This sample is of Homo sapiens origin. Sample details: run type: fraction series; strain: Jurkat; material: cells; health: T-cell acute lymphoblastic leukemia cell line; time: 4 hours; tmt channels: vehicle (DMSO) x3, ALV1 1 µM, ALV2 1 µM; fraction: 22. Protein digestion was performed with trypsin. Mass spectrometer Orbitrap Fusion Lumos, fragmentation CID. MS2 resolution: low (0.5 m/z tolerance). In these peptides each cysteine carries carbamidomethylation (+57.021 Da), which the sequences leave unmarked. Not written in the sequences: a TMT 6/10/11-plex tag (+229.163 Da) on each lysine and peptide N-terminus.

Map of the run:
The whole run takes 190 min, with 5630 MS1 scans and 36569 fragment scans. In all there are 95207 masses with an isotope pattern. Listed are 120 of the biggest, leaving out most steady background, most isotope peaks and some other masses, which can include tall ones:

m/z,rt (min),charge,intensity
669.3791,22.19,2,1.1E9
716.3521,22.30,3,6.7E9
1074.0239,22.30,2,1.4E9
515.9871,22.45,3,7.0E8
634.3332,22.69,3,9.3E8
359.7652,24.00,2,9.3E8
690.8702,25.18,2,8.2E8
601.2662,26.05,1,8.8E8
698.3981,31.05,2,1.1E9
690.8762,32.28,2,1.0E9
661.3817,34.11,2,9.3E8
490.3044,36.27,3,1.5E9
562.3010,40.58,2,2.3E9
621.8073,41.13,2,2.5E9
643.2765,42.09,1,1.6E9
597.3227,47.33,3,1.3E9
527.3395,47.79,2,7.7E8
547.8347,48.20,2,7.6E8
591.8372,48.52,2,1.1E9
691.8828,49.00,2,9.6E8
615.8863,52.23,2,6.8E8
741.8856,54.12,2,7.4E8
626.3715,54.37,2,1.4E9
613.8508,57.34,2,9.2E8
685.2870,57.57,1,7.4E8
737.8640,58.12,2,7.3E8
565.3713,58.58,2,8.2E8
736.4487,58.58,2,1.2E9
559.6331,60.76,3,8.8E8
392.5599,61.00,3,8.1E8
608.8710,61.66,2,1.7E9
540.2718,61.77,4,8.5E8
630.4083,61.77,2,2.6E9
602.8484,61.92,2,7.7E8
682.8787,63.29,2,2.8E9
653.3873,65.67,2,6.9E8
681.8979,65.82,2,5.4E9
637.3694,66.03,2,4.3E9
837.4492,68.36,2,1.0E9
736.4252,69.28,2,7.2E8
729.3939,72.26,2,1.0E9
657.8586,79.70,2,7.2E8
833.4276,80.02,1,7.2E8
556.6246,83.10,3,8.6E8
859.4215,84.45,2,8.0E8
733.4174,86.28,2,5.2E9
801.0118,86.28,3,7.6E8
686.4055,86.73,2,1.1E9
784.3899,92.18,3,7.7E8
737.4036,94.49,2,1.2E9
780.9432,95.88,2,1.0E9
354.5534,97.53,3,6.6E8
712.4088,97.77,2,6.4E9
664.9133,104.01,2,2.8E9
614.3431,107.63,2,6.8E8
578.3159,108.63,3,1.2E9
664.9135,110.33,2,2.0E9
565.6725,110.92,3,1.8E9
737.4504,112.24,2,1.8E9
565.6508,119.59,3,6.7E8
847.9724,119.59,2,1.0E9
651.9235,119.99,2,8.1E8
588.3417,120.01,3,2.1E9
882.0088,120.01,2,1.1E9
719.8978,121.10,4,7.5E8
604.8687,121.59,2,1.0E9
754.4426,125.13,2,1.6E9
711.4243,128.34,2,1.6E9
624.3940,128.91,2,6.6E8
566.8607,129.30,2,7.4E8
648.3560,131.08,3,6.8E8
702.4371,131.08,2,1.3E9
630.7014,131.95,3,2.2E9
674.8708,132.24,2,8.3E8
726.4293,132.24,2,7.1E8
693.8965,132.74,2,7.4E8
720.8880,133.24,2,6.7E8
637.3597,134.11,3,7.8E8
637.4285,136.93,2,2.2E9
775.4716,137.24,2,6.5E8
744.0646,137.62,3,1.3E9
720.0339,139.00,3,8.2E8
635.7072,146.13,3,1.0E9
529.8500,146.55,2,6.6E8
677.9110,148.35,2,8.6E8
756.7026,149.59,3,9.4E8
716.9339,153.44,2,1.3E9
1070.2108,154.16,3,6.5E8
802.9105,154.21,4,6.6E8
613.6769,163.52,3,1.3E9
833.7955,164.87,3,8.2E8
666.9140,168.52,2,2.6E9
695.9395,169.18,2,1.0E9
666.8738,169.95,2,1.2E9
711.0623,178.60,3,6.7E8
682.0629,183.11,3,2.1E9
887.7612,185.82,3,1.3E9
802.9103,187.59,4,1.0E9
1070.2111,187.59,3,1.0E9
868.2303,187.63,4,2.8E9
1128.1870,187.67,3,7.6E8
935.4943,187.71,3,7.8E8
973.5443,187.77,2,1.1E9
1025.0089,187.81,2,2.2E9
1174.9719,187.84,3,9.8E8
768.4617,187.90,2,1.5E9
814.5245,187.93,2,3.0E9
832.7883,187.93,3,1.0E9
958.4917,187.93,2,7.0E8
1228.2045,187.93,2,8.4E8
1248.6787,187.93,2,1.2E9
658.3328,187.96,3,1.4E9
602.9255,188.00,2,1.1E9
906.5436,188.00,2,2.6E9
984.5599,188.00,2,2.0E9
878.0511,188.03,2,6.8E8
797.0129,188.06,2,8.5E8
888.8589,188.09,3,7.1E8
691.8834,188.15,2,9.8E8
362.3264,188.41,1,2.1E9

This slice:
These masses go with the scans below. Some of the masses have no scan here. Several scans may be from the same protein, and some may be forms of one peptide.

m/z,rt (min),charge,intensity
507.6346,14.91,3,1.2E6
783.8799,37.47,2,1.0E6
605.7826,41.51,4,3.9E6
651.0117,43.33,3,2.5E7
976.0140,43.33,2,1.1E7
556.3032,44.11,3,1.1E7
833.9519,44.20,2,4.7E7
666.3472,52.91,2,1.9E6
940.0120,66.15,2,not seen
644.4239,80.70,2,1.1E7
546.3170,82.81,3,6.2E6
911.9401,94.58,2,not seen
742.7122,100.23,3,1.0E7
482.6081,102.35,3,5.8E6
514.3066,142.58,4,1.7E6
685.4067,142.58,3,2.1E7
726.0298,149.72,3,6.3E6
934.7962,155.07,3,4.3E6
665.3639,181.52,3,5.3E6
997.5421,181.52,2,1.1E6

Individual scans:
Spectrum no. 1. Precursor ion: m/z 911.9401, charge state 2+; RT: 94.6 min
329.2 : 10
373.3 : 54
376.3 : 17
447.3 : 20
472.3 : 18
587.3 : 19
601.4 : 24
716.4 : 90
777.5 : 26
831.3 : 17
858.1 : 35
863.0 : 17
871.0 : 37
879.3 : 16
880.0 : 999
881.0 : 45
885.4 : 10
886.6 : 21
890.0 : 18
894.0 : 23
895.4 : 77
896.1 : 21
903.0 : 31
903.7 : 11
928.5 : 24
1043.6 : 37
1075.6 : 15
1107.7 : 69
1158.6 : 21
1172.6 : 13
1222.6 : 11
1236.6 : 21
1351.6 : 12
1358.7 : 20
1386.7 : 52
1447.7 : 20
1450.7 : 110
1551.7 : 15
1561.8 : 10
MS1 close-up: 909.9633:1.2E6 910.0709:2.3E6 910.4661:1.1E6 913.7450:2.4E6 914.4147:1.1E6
Proposed peptide: LEEM(ox)FPDEVDTPR
ID confidence: very strong, 99%
From: Pre-rRNA-processing protein TSR1 homolog (TSR1, Q2NL82)
Matched peaks: 373.3 y3 +TPR | 587.3 y5 +VD | 716.4 y6 +E | 928.5 y8 +PD | 472.3 b2 +LE | 601.4 b3 +E | 895.4 b5 +M(ox)F | 1107.7 b7 +PD | 1236.6 b8 +E | 1450.7 b10 +VD | 903.0 prec-H2O^2+

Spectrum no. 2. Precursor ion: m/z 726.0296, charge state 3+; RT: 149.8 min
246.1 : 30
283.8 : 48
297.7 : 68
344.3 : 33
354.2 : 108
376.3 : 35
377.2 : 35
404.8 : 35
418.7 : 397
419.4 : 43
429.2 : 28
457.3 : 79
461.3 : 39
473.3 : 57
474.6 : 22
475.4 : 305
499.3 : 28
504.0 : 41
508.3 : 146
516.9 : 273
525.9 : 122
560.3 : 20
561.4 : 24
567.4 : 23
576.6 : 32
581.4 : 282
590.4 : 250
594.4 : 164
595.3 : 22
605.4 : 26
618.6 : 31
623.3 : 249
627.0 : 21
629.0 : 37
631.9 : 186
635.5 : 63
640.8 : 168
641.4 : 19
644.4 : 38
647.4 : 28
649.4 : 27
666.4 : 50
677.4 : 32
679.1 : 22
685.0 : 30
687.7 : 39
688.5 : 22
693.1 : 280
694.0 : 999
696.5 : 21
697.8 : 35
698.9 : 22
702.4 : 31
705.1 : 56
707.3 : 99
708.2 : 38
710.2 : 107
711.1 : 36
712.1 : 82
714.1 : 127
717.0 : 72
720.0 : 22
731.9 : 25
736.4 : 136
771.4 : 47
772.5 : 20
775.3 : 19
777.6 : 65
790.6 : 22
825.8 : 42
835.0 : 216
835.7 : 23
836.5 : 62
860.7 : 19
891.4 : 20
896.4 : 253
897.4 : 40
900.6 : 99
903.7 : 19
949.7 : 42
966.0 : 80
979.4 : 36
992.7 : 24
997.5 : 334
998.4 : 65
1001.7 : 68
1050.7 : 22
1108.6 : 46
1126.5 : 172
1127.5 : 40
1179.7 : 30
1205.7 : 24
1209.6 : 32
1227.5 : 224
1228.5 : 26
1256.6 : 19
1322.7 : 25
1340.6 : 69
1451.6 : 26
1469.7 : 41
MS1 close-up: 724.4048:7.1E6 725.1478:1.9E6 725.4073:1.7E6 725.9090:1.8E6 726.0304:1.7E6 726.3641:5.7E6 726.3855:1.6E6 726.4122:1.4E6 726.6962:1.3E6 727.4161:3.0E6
Proposed peptide: NLHLELTETCLDMMAR
ID confidence: very strong, 99%
From: Tuberin (TSC2, P49815)
Matched peaks: 246.1 y2 +AR | 377.2 y3 +M | 508.3 y4 +M | 623.3 y5 +D | 736.4 y6 +L | 896.4 y7 +C | 997.5 y8 +T | 499.3 y8^2+ | 1126.5 y9 +E | 1227.5 y10 +T | 1340.6 y11 +L | 1469.7 y12 +E | 344.3 b1 +N | 457.3 b2 +L | 594.4 b3 +H | 297.7 b3^2+ | 354.2 b4^2+ +L | 836.5 b5 +E | 418.7 b5^2+ | 949.7 b6 +L | 475.4 b6^2+ | 1050.7 b7 +T | 525.9 b7^2+ | 1179.7 b8 +E | 590.4 b8^2+ | 640.8 b9^2+ +T | 777.6 b11^2+ +CL | 835.0 b12^2+ +D | 900.6 b13^2+ +M | 966.0 b14^2+ +M | 1001.7 b15^2+ +A | 1451.6 y12-H2O | 516.9 b7-H2O^2+ | 581.4 b8-H2O^2+ | 631.9 b9-H2O^2+ | 712.1 b10-H2O^2+ | 595.3 b3 13C | 897.4 y7 13C | 998.4 y8 13C | 1127.5 y9 13C | 1228.5 y10 13C

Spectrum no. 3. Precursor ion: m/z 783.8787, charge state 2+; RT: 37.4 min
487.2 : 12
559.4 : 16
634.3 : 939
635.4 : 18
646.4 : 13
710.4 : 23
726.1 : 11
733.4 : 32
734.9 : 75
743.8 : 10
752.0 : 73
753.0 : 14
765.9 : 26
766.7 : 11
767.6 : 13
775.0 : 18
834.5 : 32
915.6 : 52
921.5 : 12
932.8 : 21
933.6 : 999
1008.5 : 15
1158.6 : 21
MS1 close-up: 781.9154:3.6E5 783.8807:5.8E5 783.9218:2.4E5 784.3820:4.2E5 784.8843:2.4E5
Proposed peptide: SEISSTVPQGGM(ox)E
ID confidence: very strong, 99%
From: Pre-rRNA-processing protein TSR1 homolog (TSR1, Q2NL82)
Matched peaks: 634.3 y6 | 559.4 b3 +SEI | 646.4 b4 +S | 933.6 b7 +STV | 1158.6 b9 +PQ | 915.6 b7-H2O | 635.4 y6 13C

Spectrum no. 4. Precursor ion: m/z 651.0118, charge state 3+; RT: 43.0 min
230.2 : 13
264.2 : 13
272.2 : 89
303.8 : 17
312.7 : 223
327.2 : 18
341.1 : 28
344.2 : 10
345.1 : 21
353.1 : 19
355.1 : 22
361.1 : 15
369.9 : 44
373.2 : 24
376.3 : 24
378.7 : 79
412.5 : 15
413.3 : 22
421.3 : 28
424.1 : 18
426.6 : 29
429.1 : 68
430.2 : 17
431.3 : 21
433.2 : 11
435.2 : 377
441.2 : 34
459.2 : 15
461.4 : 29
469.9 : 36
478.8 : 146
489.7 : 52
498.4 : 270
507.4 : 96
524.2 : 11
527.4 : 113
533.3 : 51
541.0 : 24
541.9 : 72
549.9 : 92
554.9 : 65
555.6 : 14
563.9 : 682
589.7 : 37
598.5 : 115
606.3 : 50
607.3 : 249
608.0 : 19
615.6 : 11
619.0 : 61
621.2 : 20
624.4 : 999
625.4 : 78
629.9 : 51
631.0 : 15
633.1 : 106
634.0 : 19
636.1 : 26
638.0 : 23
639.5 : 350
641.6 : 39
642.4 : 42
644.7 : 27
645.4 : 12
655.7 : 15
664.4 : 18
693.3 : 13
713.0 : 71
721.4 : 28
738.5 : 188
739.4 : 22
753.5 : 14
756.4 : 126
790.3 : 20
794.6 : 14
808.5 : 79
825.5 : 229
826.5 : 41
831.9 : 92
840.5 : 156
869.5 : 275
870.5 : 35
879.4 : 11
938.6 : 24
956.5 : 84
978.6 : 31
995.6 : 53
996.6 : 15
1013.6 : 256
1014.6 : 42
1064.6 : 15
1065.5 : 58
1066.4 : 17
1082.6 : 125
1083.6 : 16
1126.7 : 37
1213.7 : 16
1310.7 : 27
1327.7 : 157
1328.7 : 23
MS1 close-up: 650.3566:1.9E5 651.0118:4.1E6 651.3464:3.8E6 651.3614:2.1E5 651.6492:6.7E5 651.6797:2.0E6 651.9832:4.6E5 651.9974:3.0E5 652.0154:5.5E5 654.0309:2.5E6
Proposed peptide: NSPNNISGISNPPGTPR
ID confidence: very strong, 99%
From: Single-stranded DNA-binding protein 3 (SSBP3, Q9BWW4)
Matched peaks: 272.2 y2 +PR | 373.2 y3 +T | 527.4 y5 +PG | 624.4 y6 +P | 312.7 y6^2+ | 738.5 y7 +N | 825.5 y8 +S | 469.9 y9^2+ +I | 995.6 y10 +G | 1082.6 y11 +S | 541.9 y11^2+ | 431.3 b2 +NS | 642.4 b4 +PN | 756.4 b5 +N | 869.5 b6 +I | 435.2 b6^2+ | 956.5 b7 +S | 478.8 b7^2+ | 1013.6 b8 +G | 507.4 b8^2+ | 1126.7 b9 +I | 563.9 b9^2+ | 1213.7 b10 +S | 1327.7 b11 +N | 840.5 b15^2+ | 606.3 y6-H2O | 721.4 y7-NH3 | 808.5 y8-NH3 | 978.6 y10-NH3 | 1065.5 y11-NH3 | 554.9 b9-H2O^2+ | 1310.7 b11-NH3 | 498.4 y10^2+ or b8-H2O^2+ | 598.5 y12^2+ or b10-H2O^2+ | 607.3 b10^2+ or y6-NH3 | 826.5 y8 13C | 870.5 b6 13C | 996.6 y10 13C | 1014.6 b8 13C | 1066.4 y11-NH3 13C | 1083.6 y11 13C | 1328.7 b11 13C

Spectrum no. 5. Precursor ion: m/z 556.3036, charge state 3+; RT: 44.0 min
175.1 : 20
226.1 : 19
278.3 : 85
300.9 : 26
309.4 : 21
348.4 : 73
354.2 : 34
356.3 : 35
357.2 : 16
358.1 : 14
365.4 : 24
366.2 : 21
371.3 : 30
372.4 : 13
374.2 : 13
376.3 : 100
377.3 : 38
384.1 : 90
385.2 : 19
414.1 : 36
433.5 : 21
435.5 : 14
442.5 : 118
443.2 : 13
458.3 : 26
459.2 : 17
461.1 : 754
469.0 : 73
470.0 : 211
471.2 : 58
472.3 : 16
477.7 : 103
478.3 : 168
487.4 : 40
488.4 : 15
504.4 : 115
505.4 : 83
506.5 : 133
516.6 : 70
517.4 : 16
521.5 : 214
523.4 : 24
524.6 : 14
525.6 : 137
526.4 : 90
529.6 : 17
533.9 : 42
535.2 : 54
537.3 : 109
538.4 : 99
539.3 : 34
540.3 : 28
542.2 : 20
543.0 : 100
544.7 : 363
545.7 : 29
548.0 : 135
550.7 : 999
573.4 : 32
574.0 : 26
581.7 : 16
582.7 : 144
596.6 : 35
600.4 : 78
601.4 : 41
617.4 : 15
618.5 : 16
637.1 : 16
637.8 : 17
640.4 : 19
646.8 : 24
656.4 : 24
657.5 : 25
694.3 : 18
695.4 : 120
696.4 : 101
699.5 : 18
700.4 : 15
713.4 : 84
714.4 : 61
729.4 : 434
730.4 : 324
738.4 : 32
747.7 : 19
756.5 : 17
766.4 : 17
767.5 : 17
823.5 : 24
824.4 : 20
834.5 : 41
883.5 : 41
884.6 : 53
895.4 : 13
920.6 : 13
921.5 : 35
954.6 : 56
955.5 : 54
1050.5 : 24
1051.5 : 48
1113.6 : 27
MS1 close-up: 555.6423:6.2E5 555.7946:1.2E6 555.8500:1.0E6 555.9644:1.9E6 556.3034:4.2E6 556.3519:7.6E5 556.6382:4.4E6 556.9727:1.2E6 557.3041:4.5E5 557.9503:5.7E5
Proposed peptide: QLEEPGAGTPSPVR
ID confidence: very strong, 99%
From: 28S rRNA (cytosine-C(5))-methyltransferase (NSUN5, Q96P11) (or a close relative)
Matched peaks: 175.1 y1 +R | 371.3 y3 +PV | 458.3 y4 +S | 278.3 y5^2+ +P | 656.4 y6 +T | 713.4 y7 +G | 470.0 y10^2+ +PGA | 600.4 b3 +QLE | 729.4 b4 +E | 883.5 b6 +PG | 442.5 b6^2+ | 954.6 b7 +A | 477.7 b7^2+ | 506.5 b8^2+ +G | 354.2 y3-NH3 | 537.3 y5-H2O | 695.4 y7-H2O | 548.0 b9-H2O^2+ | 550.7 prec-H2O^3+ | 601.4 b3 13C

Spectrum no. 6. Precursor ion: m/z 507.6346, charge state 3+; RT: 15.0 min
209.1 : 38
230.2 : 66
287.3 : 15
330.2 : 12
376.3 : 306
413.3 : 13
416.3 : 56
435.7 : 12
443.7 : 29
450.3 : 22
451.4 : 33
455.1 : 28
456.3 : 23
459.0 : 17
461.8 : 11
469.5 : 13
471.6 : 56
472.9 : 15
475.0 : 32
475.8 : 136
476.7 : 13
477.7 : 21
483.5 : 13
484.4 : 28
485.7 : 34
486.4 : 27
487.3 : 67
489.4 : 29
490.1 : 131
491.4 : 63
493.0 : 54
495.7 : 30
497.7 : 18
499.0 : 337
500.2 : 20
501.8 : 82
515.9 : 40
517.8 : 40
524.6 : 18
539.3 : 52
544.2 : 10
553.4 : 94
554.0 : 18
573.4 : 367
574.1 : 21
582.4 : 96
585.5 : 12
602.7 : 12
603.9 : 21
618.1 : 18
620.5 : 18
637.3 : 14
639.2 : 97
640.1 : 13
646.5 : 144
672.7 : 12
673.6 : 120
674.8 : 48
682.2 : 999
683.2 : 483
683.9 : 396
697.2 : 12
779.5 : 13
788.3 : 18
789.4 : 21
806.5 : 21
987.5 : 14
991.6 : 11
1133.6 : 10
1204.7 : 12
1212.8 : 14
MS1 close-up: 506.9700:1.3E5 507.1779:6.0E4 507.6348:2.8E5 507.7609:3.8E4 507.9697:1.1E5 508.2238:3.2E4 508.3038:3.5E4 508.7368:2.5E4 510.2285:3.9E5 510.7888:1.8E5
Proposed peptide: GEAGKEDK
ID confidence: very strong, 99%
From: High mobility group nucleosome-binding domain-containing protein 5 (HMGN5, P82970)
Matched peaks: 376.3 y1 +K | 491.4 y2 +D | 489.4 y4^2+ +KE | 517.8 y5^2+ +G | 553.4 y6^2+ +A | 416.3 b2 +GE | 487.3 b3 +A | 451.4 b5^2+ +GK | 515.9 b6^2+ +E | 573.4 b7^2+ +D | 501.8 prec-H2O^3+

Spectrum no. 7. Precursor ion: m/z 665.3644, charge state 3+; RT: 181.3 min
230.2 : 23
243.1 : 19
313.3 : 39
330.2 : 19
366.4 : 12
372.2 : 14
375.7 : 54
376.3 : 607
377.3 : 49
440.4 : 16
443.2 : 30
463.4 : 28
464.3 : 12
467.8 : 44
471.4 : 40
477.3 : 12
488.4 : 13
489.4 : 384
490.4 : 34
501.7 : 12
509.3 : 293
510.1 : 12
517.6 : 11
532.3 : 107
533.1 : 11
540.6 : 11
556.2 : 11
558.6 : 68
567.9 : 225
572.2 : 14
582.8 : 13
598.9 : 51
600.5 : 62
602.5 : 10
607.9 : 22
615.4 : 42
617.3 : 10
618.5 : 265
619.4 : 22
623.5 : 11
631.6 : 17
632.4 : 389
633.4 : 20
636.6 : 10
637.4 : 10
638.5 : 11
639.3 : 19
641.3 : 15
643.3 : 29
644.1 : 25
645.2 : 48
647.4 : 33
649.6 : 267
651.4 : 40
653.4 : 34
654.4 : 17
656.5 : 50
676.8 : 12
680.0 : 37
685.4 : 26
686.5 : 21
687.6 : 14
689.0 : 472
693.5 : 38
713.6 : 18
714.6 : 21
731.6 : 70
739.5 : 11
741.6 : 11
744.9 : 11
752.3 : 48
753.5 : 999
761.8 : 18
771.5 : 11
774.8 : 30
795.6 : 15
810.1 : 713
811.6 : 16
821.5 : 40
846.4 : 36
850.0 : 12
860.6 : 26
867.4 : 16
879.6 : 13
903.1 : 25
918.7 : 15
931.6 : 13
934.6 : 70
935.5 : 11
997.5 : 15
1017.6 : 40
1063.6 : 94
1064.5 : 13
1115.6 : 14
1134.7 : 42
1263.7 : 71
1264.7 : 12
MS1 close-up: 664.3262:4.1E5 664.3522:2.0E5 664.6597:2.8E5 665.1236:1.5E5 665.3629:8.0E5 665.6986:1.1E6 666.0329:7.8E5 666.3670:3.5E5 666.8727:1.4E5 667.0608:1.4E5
Proposed peptide: TTEEMLEAELELK
ID confidence: very strong, 99%
From: Eukaryotic translation initiation factor 4 gamma 3 (EIF4G3, O43432)
Matched peaks: 376.3 y1 +K | 489.4 y2 +L | 618.5 y3 +E | 731.6 y4 +L | 860.6 y5 +E | 821.5 b5 | 934.6 b6 +L | 467.8 b6^2+ | 1063.6 b7 +E | 532.3 b7^2+ | 1134.7 b8 +A | 567.9 b8^2+ | 1263.7 b9 +E | 632.4 b9^2+ | 689.0 b10^2+ +L | 753.5 b11^2+ +E | 810.1 b12^2+ +L | 471.4 y2-H2O | 600.5 y3-H2O | 680.0 b10-H2O^2+ | 377.3 y1 13C | 490.4 y2 13C | 619.4 y3 13C | 935.5 b6 13C | 1064.5 b7 13C | 1264.7 b9 13C

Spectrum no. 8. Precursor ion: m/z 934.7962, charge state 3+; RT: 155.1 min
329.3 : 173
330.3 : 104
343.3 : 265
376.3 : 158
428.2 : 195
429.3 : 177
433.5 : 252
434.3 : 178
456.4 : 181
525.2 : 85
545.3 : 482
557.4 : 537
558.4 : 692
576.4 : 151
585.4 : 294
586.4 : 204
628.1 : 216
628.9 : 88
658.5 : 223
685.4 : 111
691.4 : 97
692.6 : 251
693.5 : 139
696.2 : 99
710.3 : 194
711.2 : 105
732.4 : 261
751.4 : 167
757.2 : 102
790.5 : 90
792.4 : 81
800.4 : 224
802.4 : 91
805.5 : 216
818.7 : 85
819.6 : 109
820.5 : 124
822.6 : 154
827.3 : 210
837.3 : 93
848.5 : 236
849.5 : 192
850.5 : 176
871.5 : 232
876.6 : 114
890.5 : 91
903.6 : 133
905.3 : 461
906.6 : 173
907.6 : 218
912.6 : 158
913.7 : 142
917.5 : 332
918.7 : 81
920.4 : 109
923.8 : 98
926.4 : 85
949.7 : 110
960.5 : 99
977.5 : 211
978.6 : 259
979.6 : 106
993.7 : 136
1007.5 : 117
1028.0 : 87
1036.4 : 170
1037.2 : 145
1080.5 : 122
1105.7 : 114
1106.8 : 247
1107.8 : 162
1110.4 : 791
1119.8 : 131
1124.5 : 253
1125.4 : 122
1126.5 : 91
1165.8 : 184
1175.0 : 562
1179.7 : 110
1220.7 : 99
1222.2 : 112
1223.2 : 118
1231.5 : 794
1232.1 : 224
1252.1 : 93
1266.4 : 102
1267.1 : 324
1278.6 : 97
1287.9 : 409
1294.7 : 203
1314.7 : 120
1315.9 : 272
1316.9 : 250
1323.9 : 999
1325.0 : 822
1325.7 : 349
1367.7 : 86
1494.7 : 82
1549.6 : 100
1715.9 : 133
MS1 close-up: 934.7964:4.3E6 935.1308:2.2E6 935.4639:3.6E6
Proposed peptide: LLEFSSAQGQEELFEYCNRPR
ID confidence: very strong, 99%
From: NADPH-dependent diflavin oxidoreductase 1 (NDOR1, Q9UHB4)
Matched peaks: 428.2 y3 +RPR | 692.6 y10^2+ | 757.2 y11^2+ +E | 343.3 b1 +L | 456.4 b2 +L | 585.4 b3 +E | 732.4 b4 +F | 819.6 b5 +S | 906.6 b6 +S | 977.5 b7 +A | 1105.7 b8 +Q | 710.3 b11^2+ +GQE | 905.3 b14^2+ +ELF | 1266.4 b19^2+ | 1314.7 b20^2+ +P | 1124.5 y8-NH3 | 557.4 a3 | 1125.4 y8-NH3 13C

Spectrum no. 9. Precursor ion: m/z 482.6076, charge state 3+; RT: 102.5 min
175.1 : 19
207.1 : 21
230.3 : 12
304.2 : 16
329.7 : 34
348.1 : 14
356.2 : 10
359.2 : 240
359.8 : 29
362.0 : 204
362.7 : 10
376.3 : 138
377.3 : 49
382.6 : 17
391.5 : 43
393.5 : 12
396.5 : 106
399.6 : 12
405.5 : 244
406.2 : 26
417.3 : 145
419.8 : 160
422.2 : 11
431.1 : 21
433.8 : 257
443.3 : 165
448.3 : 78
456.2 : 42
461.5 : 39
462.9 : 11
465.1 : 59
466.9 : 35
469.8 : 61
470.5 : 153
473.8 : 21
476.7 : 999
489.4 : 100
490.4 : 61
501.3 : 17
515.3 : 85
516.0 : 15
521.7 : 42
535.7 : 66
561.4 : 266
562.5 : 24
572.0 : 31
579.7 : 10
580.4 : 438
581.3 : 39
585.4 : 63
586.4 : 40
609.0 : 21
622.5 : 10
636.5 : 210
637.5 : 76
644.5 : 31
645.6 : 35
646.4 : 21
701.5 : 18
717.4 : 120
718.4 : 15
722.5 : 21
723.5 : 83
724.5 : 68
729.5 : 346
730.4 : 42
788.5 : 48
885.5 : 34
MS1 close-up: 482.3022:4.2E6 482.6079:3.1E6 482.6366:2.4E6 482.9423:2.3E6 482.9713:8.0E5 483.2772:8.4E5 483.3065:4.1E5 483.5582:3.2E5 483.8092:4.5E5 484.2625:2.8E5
Proposed peptide: FALPAHYLER
ID confidence: very strong, 99%
From: Homeobox protein HMX3 (HMX3, A6NHT5)
Matched peaks: 417.3 y3 +LER | 580.4 y4 +Y | 717.4 y5 +H | 359.2 y5^2+ | 788.5 y6 +A | 885.5 y7 +P | 443.3 y7^2+ | 448.3 b2 +FA | 561.4 b3 +L | 729.5 b5 +PA | 433.8 b6^2+ +H | 515.3 b7^2+ +Y | 572.0 b8^2+ +L | 636.5 b9^2+ +E | 476.7 prec-H2O^3+ | 562.5 b3 13C | 581.3 y4 13C | 718.4 y5 13C | 730.4 b5 13C

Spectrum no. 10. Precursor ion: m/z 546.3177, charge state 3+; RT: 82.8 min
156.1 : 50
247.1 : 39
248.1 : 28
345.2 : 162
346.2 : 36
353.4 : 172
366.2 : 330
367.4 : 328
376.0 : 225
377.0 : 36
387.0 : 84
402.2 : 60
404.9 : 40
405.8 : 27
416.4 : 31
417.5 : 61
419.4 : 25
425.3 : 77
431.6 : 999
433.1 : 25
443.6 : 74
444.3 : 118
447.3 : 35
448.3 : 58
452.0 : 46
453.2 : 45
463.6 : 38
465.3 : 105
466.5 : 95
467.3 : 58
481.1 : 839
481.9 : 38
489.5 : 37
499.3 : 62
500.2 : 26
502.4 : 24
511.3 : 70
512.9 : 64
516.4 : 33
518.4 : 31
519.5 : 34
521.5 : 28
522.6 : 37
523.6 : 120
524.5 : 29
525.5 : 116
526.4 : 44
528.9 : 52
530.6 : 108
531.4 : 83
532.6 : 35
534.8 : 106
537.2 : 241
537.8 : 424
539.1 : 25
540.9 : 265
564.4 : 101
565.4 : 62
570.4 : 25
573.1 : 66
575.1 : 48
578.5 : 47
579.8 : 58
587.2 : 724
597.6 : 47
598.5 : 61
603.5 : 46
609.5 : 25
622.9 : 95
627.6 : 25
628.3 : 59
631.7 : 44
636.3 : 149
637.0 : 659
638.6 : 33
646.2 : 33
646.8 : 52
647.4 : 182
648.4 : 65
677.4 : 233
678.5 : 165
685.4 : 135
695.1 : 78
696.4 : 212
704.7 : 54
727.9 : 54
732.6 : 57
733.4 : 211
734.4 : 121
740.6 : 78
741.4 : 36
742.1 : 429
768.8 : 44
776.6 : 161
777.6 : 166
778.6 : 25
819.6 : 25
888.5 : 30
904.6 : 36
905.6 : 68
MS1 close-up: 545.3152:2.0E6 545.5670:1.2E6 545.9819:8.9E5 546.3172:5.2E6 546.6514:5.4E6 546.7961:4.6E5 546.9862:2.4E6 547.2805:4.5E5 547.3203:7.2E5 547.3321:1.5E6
Proposed peptide: DGPPHQVLVVPLH
ID confidence: very strong, 99%
From: Pre-rRNA-processing protein TSR1 homolog (TSR1, Q2NL82)
Matched peaks: 156.1 y1 +H | 366.2 y3 +PL | 465.3 y4 +V | 564.4 y5 +V | 677.4 y6 +L | 776.6 y7 +V | 904.6 y8 +Q | 345.2 b1 +D | 402.2 b2 +G | 499.3 b3 +P | 733.4 b5 +PH | 481.1 b7^2+ +QV | 537.2 b8^2+ +L | 587.2 b9^2+ +V | 636.3 b10^2+ +V | 447.3 y4-H2O | 431.6 b6^2+ or y12^3+ | 500.2 b3 13C | 734.4 b5 13C

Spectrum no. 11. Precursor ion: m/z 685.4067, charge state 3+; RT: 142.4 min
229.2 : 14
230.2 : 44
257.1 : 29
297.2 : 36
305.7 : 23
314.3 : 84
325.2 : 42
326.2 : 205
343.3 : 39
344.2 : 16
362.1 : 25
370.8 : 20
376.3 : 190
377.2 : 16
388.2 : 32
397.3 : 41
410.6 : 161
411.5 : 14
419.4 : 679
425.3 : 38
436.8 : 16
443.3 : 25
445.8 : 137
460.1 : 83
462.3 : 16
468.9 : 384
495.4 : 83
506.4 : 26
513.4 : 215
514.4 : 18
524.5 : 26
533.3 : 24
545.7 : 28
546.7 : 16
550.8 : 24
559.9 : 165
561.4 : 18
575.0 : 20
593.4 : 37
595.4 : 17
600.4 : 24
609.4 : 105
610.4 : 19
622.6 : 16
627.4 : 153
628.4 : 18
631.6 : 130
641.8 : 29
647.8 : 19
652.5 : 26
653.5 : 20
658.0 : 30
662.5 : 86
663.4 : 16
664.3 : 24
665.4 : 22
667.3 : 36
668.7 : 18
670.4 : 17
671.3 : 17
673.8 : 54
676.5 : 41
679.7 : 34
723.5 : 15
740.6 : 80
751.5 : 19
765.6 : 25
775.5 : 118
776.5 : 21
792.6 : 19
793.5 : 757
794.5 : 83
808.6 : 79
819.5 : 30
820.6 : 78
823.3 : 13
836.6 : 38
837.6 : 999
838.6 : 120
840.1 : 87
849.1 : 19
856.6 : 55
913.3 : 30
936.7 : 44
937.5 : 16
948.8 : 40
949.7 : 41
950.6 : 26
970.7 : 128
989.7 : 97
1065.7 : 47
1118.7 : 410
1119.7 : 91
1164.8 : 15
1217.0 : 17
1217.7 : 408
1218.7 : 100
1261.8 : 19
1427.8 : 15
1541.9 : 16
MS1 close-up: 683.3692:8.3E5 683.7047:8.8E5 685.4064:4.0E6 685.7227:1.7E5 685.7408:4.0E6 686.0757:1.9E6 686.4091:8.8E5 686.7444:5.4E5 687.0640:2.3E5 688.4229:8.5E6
Proposed peptide: IYSSLPVEVPLNHK
ID confidence: very strong, 99%
From: U11/U12 small nuclear ribonucleoprotein 48 kDa protein (SNRNP48, Q6IEG0)
Matched peaks: 376.3 y1 +K | 513.4 y2 +H | 627.4 y3 +N | 314.3 y3^2+ | 740.6 y4 +L | 370.8 y4^2+ | 837.6 y5 +P | 419.4 y5^2+ | 936.7 y6 +V | 468.9 y6^2+ | 1065.7 y7 +E | 533.3 y7^2+ | 1164.8 y8 +V | 1261.8 y9 +P | 631.6 y9^2+ | 856.6 y13^2+ | 343.3 b1 +I | 506.4 b2 +Y | 593.4 b3 +S | 793.5 b5 +SL | 445.8 b6^2+ +P | 989.7 b7 +V | 1118.7 b8 +E | 559.9 b8^2+ | 1217.7 b9 +V | 658.0 b10^2+ +P | 1541.9 b12 +LN | 840.1 b13^2+ +H | 819.5 y5-H2O | 820.6 y5-NH3 | 524.5 y7-H2O^2+ | 662.5 b4-H2O | 550.8 b8-H2O^2+ | 600.4 b9-H2O^2+ | 765.6 a5 | 495.4 b7^2+ or y2-H2O | 609.4 b9^2+ or y3-H2O | 377.2 y1 13C | 514.4 y2 13C | 628.4 y3 13C | 663.4 b4-H2O 13C | 794.5 b5 13C | 838.6 y5 13C | 937.5 y6 13C | 1119.7 b8 13C | 1218.7 b9 13C

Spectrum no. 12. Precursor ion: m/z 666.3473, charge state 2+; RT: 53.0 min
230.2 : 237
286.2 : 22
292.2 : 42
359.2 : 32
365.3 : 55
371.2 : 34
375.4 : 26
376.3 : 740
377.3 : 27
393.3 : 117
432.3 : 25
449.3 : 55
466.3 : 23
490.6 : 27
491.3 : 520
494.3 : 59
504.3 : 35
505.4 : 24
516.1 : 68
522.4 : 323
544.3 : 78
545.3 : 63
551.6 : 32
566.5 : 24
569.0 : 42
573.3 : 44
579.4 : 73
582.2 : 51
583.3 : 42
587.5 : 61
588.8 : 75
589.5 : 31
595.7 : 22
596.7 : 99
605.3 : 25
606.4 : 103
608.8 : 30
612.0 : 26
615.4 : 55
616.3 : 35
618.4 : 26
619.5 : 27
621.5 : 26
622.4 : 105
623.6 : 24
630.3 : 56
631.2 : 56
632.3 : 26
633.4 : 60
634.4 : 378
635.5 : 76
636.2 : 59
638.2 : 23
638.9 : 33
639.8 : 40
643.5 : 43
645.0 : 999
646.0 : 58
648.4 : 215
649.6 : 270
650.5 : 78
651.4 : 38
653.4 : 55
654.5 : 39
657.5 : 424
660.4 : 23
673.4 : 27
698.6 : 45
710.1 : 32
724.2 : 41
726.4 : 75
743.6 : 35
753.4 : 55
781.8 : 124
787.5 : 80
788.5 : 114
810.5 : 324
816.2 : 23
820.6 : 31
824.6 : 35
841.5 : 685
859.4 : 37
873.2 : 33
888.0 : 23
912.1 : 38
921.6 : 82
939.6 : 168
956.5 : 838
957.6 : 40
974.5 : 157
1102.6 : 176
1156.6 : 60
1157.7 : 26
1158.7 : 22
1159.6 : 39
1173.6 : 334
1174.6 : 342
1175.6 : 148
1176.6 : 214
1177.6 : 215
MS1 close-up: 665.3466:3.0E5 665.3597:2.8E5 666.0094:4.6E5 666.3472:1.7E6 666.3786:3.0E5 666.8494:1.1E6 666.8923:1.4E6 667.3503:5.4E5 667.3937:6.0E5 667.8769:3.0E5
Proposed peptide: YEGFDDK
ID confidence: very strong, 99%
From: Autophagy-related protein 2 homolog B (ATG2B, Q96BY7)
Matched peaks: 376.3 y1 +K | 491.3 y2 +D | 606.4 y3 +D | 753.4 y4 +F | 810.5 y5 +G | 939.6 y6 +E | 393.3 b1 +Y | 522.4 b2 +E | 579.4 b3 +G | 726.4 b4 +F | 841.5 b5 +D | 956.5 b6 +D | 921.6 y6-H2O | 504.3 b2-H2O | 365.3 a1 | 494.3 a2 | 657.5 prec-H2O^2+ | 957.6 b6 13C

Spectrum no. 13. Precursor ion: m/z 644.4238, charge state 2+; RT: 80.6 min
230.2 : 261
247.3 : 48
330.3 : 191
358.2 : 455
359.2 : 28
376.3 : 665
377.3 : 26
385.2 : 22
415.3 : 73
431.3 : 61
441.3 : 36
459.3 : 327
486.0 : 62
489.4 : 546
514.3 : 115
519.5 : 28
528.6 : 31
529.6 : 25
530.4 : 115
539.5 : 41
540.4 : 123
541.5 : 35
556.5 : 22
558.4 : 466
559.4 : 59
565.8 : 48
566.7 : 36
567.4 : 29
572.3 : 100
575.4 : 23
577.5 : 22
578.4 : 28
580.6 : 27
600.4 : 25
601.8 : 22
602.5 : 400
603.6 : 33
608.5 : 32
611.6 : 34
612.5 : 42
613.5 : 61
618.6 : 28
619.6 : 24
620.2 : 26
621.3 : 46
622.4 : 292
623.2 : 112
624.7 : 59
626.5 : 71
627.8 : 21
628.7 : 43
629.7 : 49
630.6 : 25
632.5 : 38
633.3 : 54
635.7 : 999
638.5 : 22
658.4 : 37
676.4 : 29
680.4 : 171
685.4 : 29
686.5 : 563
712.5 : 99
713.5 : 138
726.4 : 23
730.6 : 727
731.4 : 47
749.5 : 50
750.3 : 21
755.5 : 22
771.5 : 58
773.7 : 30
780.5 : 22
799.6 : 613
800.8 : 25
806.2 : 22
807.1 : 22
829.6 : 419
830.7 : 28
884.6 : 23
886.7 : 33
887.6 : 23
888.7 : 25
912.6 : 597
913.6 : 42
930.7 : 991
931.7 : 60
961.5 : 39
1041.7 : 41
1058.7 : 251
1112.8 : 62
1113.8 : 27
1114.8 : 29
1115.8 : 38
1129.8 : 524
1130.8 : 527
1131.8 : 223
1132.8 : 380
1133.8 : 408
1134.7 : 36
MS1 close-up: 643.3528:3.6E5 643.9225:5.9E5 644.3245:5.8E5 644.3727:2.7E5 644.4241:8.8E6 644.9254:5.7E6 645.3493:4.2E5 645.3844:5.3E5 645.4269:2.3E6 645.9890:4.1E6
Proposed peptide: QTVQLLK
ID confidence: very strong, 99%
From: DEP domain-containing protein 1B (DEPDC1B, Q8WUY9)
Matched peaks: 376.3 y1 +K | 489.4 y2 +L | 602.5 y3 +L | 730.6 y4 +Q | 829.6 y5 +V | 930.7 y6 +T | 358.2 b1 +Q | 459.3 b2 +T | 558.4 b3 +V | 686.5 b4 +Q | 799.6 b5 +L | 912.6 b6 +L | 712.5 y4-H2O | 713.5 y4-NH3 | 441.3 b2-H2O | 540.4 b3-H2O | 330.3 a1 | 431.3 a2 | 530.4 a3 | 635.7 prec-H2O^2+ | 359.2 b1 13C | 377.3 y1 13C | 541.5 b3-H2O 13C | 559.4 b3 13C | 603.6 y3 13C | 731.4 y4 13C | 830.7 y5 13C | 931.7 y6 13C

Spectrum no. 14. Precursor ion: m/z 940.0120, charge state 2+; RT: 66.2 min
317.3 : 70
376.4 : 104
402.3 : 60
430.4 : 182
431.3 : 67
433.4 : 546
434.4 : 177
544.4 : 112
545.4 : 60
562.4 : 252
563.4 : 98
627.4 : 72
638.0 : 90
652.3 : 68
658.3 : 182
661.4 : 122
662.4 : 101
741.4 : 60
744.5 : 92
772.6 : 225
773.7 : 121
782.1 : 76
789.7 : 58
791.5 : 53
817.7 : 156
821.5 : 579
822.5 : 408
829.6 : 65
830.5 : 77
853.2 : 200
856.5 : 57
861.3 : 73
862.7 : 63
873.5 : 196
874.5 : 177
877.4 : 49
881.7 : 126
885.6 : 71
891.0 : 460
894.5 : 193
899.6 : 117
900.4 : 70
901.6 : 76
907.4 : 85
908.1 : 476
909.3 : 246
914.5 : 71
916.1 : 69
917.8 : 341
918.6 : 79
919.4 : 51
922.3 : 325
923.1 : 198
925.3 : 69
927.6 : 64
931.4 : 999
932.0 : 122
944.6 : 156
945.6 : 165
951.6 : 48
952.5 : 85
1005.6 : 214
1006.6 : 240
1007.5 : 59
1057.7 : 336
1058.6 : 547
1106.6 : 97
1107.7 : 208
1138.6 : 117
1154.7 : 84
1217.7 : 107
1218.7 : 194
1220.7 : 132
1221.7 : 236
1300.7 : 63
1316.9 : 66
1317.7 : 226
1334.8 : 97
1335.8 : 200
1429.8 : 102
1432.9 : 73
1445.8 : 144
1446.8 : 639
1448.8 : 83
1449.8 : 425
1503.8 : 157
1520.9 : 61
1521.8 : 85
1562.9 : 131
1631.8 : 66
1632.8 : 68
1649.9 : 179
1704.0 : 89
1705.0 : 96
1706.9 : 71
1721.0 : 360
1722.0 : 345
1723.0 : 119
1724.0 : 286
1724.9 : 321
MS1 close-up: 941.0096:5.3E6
Proposed peptide: SINNNTAICVEGK picked at isotope +1
ID confidence: moderate, 70%
Other possibilities: SINNN(deam)TAICVEGK (very weak, 20%)
Deamidation and a 13C precursor both add about 1 Da.
From: Mis18-binding protein 1 (MIS18BP1, Q6P0N0)
Matched peaks, assuming the first: 376.4 y1 +K | 433.4 y2 +G | 562.4 y3 +E | 661.4 y4 +V | 821.5 y5 +C | 1005.6 y7 +AI | 1106.6 y8 +T | 1220.7 y9 +N | 1334.8 y10 +N | 1448.8 y11 +N | 317.3 b1 +S | 430.4 b2 +I | 544.4 b3 +N | 658.3 b4 +N | 772.6 b5 +N | 873.5 b6 +T | 944.6 b7 +A | 1057.7 b8 +I | 1217.7 b9 +C | 1445.8 b11 +VE | 1317.7 y10-NH3 | 856.5 b6-NH3 | 927.6 b7-NH3 | 402.3 a2 | 744.5 a5 | 931.4 prec-NH3^2+ | 431.3 b2 13C | 434.4 y2 13C | 563.4 y3 13C | 773.7 b5 13C

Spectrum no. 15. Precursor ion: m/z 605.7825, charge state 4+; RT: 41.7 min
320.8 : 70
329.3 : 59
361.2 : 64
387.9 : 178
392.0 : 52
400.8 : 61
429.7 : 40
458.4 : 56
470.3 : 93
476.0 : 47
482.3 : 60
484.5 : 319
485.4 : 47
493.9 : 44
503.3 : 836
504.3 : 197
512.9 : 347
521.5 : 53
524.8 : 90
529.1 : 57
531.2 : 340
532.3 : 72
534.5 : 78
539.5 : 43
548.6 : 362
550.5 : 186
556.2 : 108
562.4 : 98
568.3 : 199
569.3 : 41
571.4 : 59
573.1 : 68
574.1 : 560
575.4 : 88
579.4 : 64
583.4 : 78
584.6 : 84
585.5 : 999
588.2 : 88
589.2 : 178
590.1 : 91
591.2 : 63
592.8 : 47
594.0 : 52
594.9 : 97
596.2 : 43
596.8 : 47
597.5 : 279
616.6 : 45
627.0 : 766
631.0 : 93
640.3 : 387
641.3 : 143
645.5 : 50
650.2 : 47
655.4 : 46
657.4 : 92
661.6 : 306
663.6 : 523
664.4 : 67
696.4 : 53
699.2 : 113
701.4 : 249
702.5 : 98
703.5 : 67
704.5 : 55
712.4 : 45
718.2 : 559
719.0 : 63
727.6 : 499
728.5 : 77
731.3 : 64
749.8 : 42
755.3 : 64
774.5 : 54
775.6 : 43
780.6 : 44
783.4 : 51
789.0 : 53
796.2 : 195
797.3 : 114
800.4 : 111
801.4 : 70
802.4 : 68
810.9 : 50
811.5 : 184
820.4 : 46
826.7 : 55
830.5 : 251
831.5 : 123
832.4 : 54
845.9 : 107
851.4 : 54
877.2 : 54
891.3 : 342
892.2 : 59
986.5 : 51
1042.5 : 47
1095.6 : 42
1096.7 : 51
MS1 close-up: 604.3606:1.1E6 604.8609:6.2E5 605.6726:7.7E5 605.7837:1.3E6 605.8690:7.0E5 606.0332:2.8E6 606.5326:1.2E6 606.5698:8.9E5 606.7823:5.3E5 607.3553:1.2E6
Proposed peptide: VENEEHGAPELWCHPACR
ID confidence: very strong, 99%
From: F-box only protein 42 (FBXO42, Q6P3S6)
Matched peaks: 503.3 y4 | 640.3 y5 +H | 800.4 y6 +C | 986.5 y7 +W | 550.5 y8^2+ +L | 663.6 y10^2+ +PE | 699.2 y11^2+ +A | 727.6 y12^2+ +G | 796.2 y13^2+ +H | 531.2 y13^3+ | 574.1 y14^3+ +E | 329.3 b1 +V | 458.4 b2 +E | 701.4 b4 +NE | 830.5 b5 +E | 484.5 b6^2+ +H | 512.9 b7^2+ +G | 1095.6 b8 +A | 548.6 b8^2+ | 661.6 b10^2+ +PE | 718.2 b11^2+ +L | 891.3 b13^2+ +WC | 504.3 y4 13C | 641.3 y5 13C | 702.5 b4 13C | 801.4 y6 13C | 831.5 b5 13C

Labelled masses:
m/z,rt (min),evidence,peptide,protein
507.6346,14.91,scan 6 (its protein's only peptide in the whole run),GEAGKEDK,HMGN5 (rests on one peptide)
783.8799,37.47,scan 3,SEISSTVPQGGM(ox)E,TSR1
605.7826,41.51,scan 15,VENEEHGAPELWCHPACR,FBXO42
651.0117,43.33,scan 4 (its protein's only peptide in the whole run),NSPNNISGISNPPGTPR,SSBP3 (rests on one peptide)
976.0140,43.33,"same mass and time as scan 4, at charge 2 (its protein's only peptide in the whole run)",NSPNNISGISNPPGTPR,SSBP3 (rests on one peptide)
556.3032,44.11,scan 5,QLEEPGAGTPSPVR,NSUN5 (or a close relative)
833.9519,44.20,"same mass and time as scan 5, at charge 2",QLEEPGAGTPSPVR,NSUN5 (or a close relative)
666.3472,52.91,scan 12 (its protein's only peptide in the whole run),YEGFDDK,ATG2B (rests on one peptide)
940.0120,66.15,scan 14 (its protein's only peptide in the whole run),SINNNTAICVEGK picked at isotope +1 (uncertain),MIS18BP1 (rests on one peptide)
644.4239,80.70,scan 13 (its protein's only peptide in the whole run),QTVQLLK,DEPDC1B (rests on one peptide)
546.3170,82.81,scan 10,DGPPHQVLVVPLH,TSR1
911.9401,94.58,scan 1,LEEM(ox)FPDEVDTPR,TSR1
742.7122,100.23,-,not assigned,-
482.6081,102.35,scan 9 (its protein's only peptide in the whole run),FALPAHYLER,HMX3 (rests on one peptide)
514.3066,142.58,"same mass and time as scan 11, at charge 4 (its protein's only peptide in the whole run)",IYSSLPVEVPLNHK,SNRNP48 (rests on one peptide)
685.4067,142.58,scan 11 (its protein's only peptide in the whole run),IYSSLPVEVPLNHK,SNRNP48 (rests on one peptide)
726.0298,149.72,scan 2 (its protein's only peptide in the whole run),NLHLELTETCLDMMAR,TSC2 (rests on one peptide)
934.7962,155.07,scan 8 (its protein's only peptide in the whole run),LLEFSSAQGQEELFEYCNRPR,NDOR1 (rests on one peptide)
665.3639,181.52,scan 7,TTEEMLEAELELK,EIF4G3
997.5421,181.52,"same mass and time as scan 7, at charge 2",TTEEMLEAELELK,EIF4G3

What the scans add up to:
- Scans 1, 3 and 10: 3 peptides of Pre-rRNA-processing protein TSR1 homolog (TSR1, Q2NL82). These scans cover residues 79-91, 480-492 and 792-804 of its 804 residues.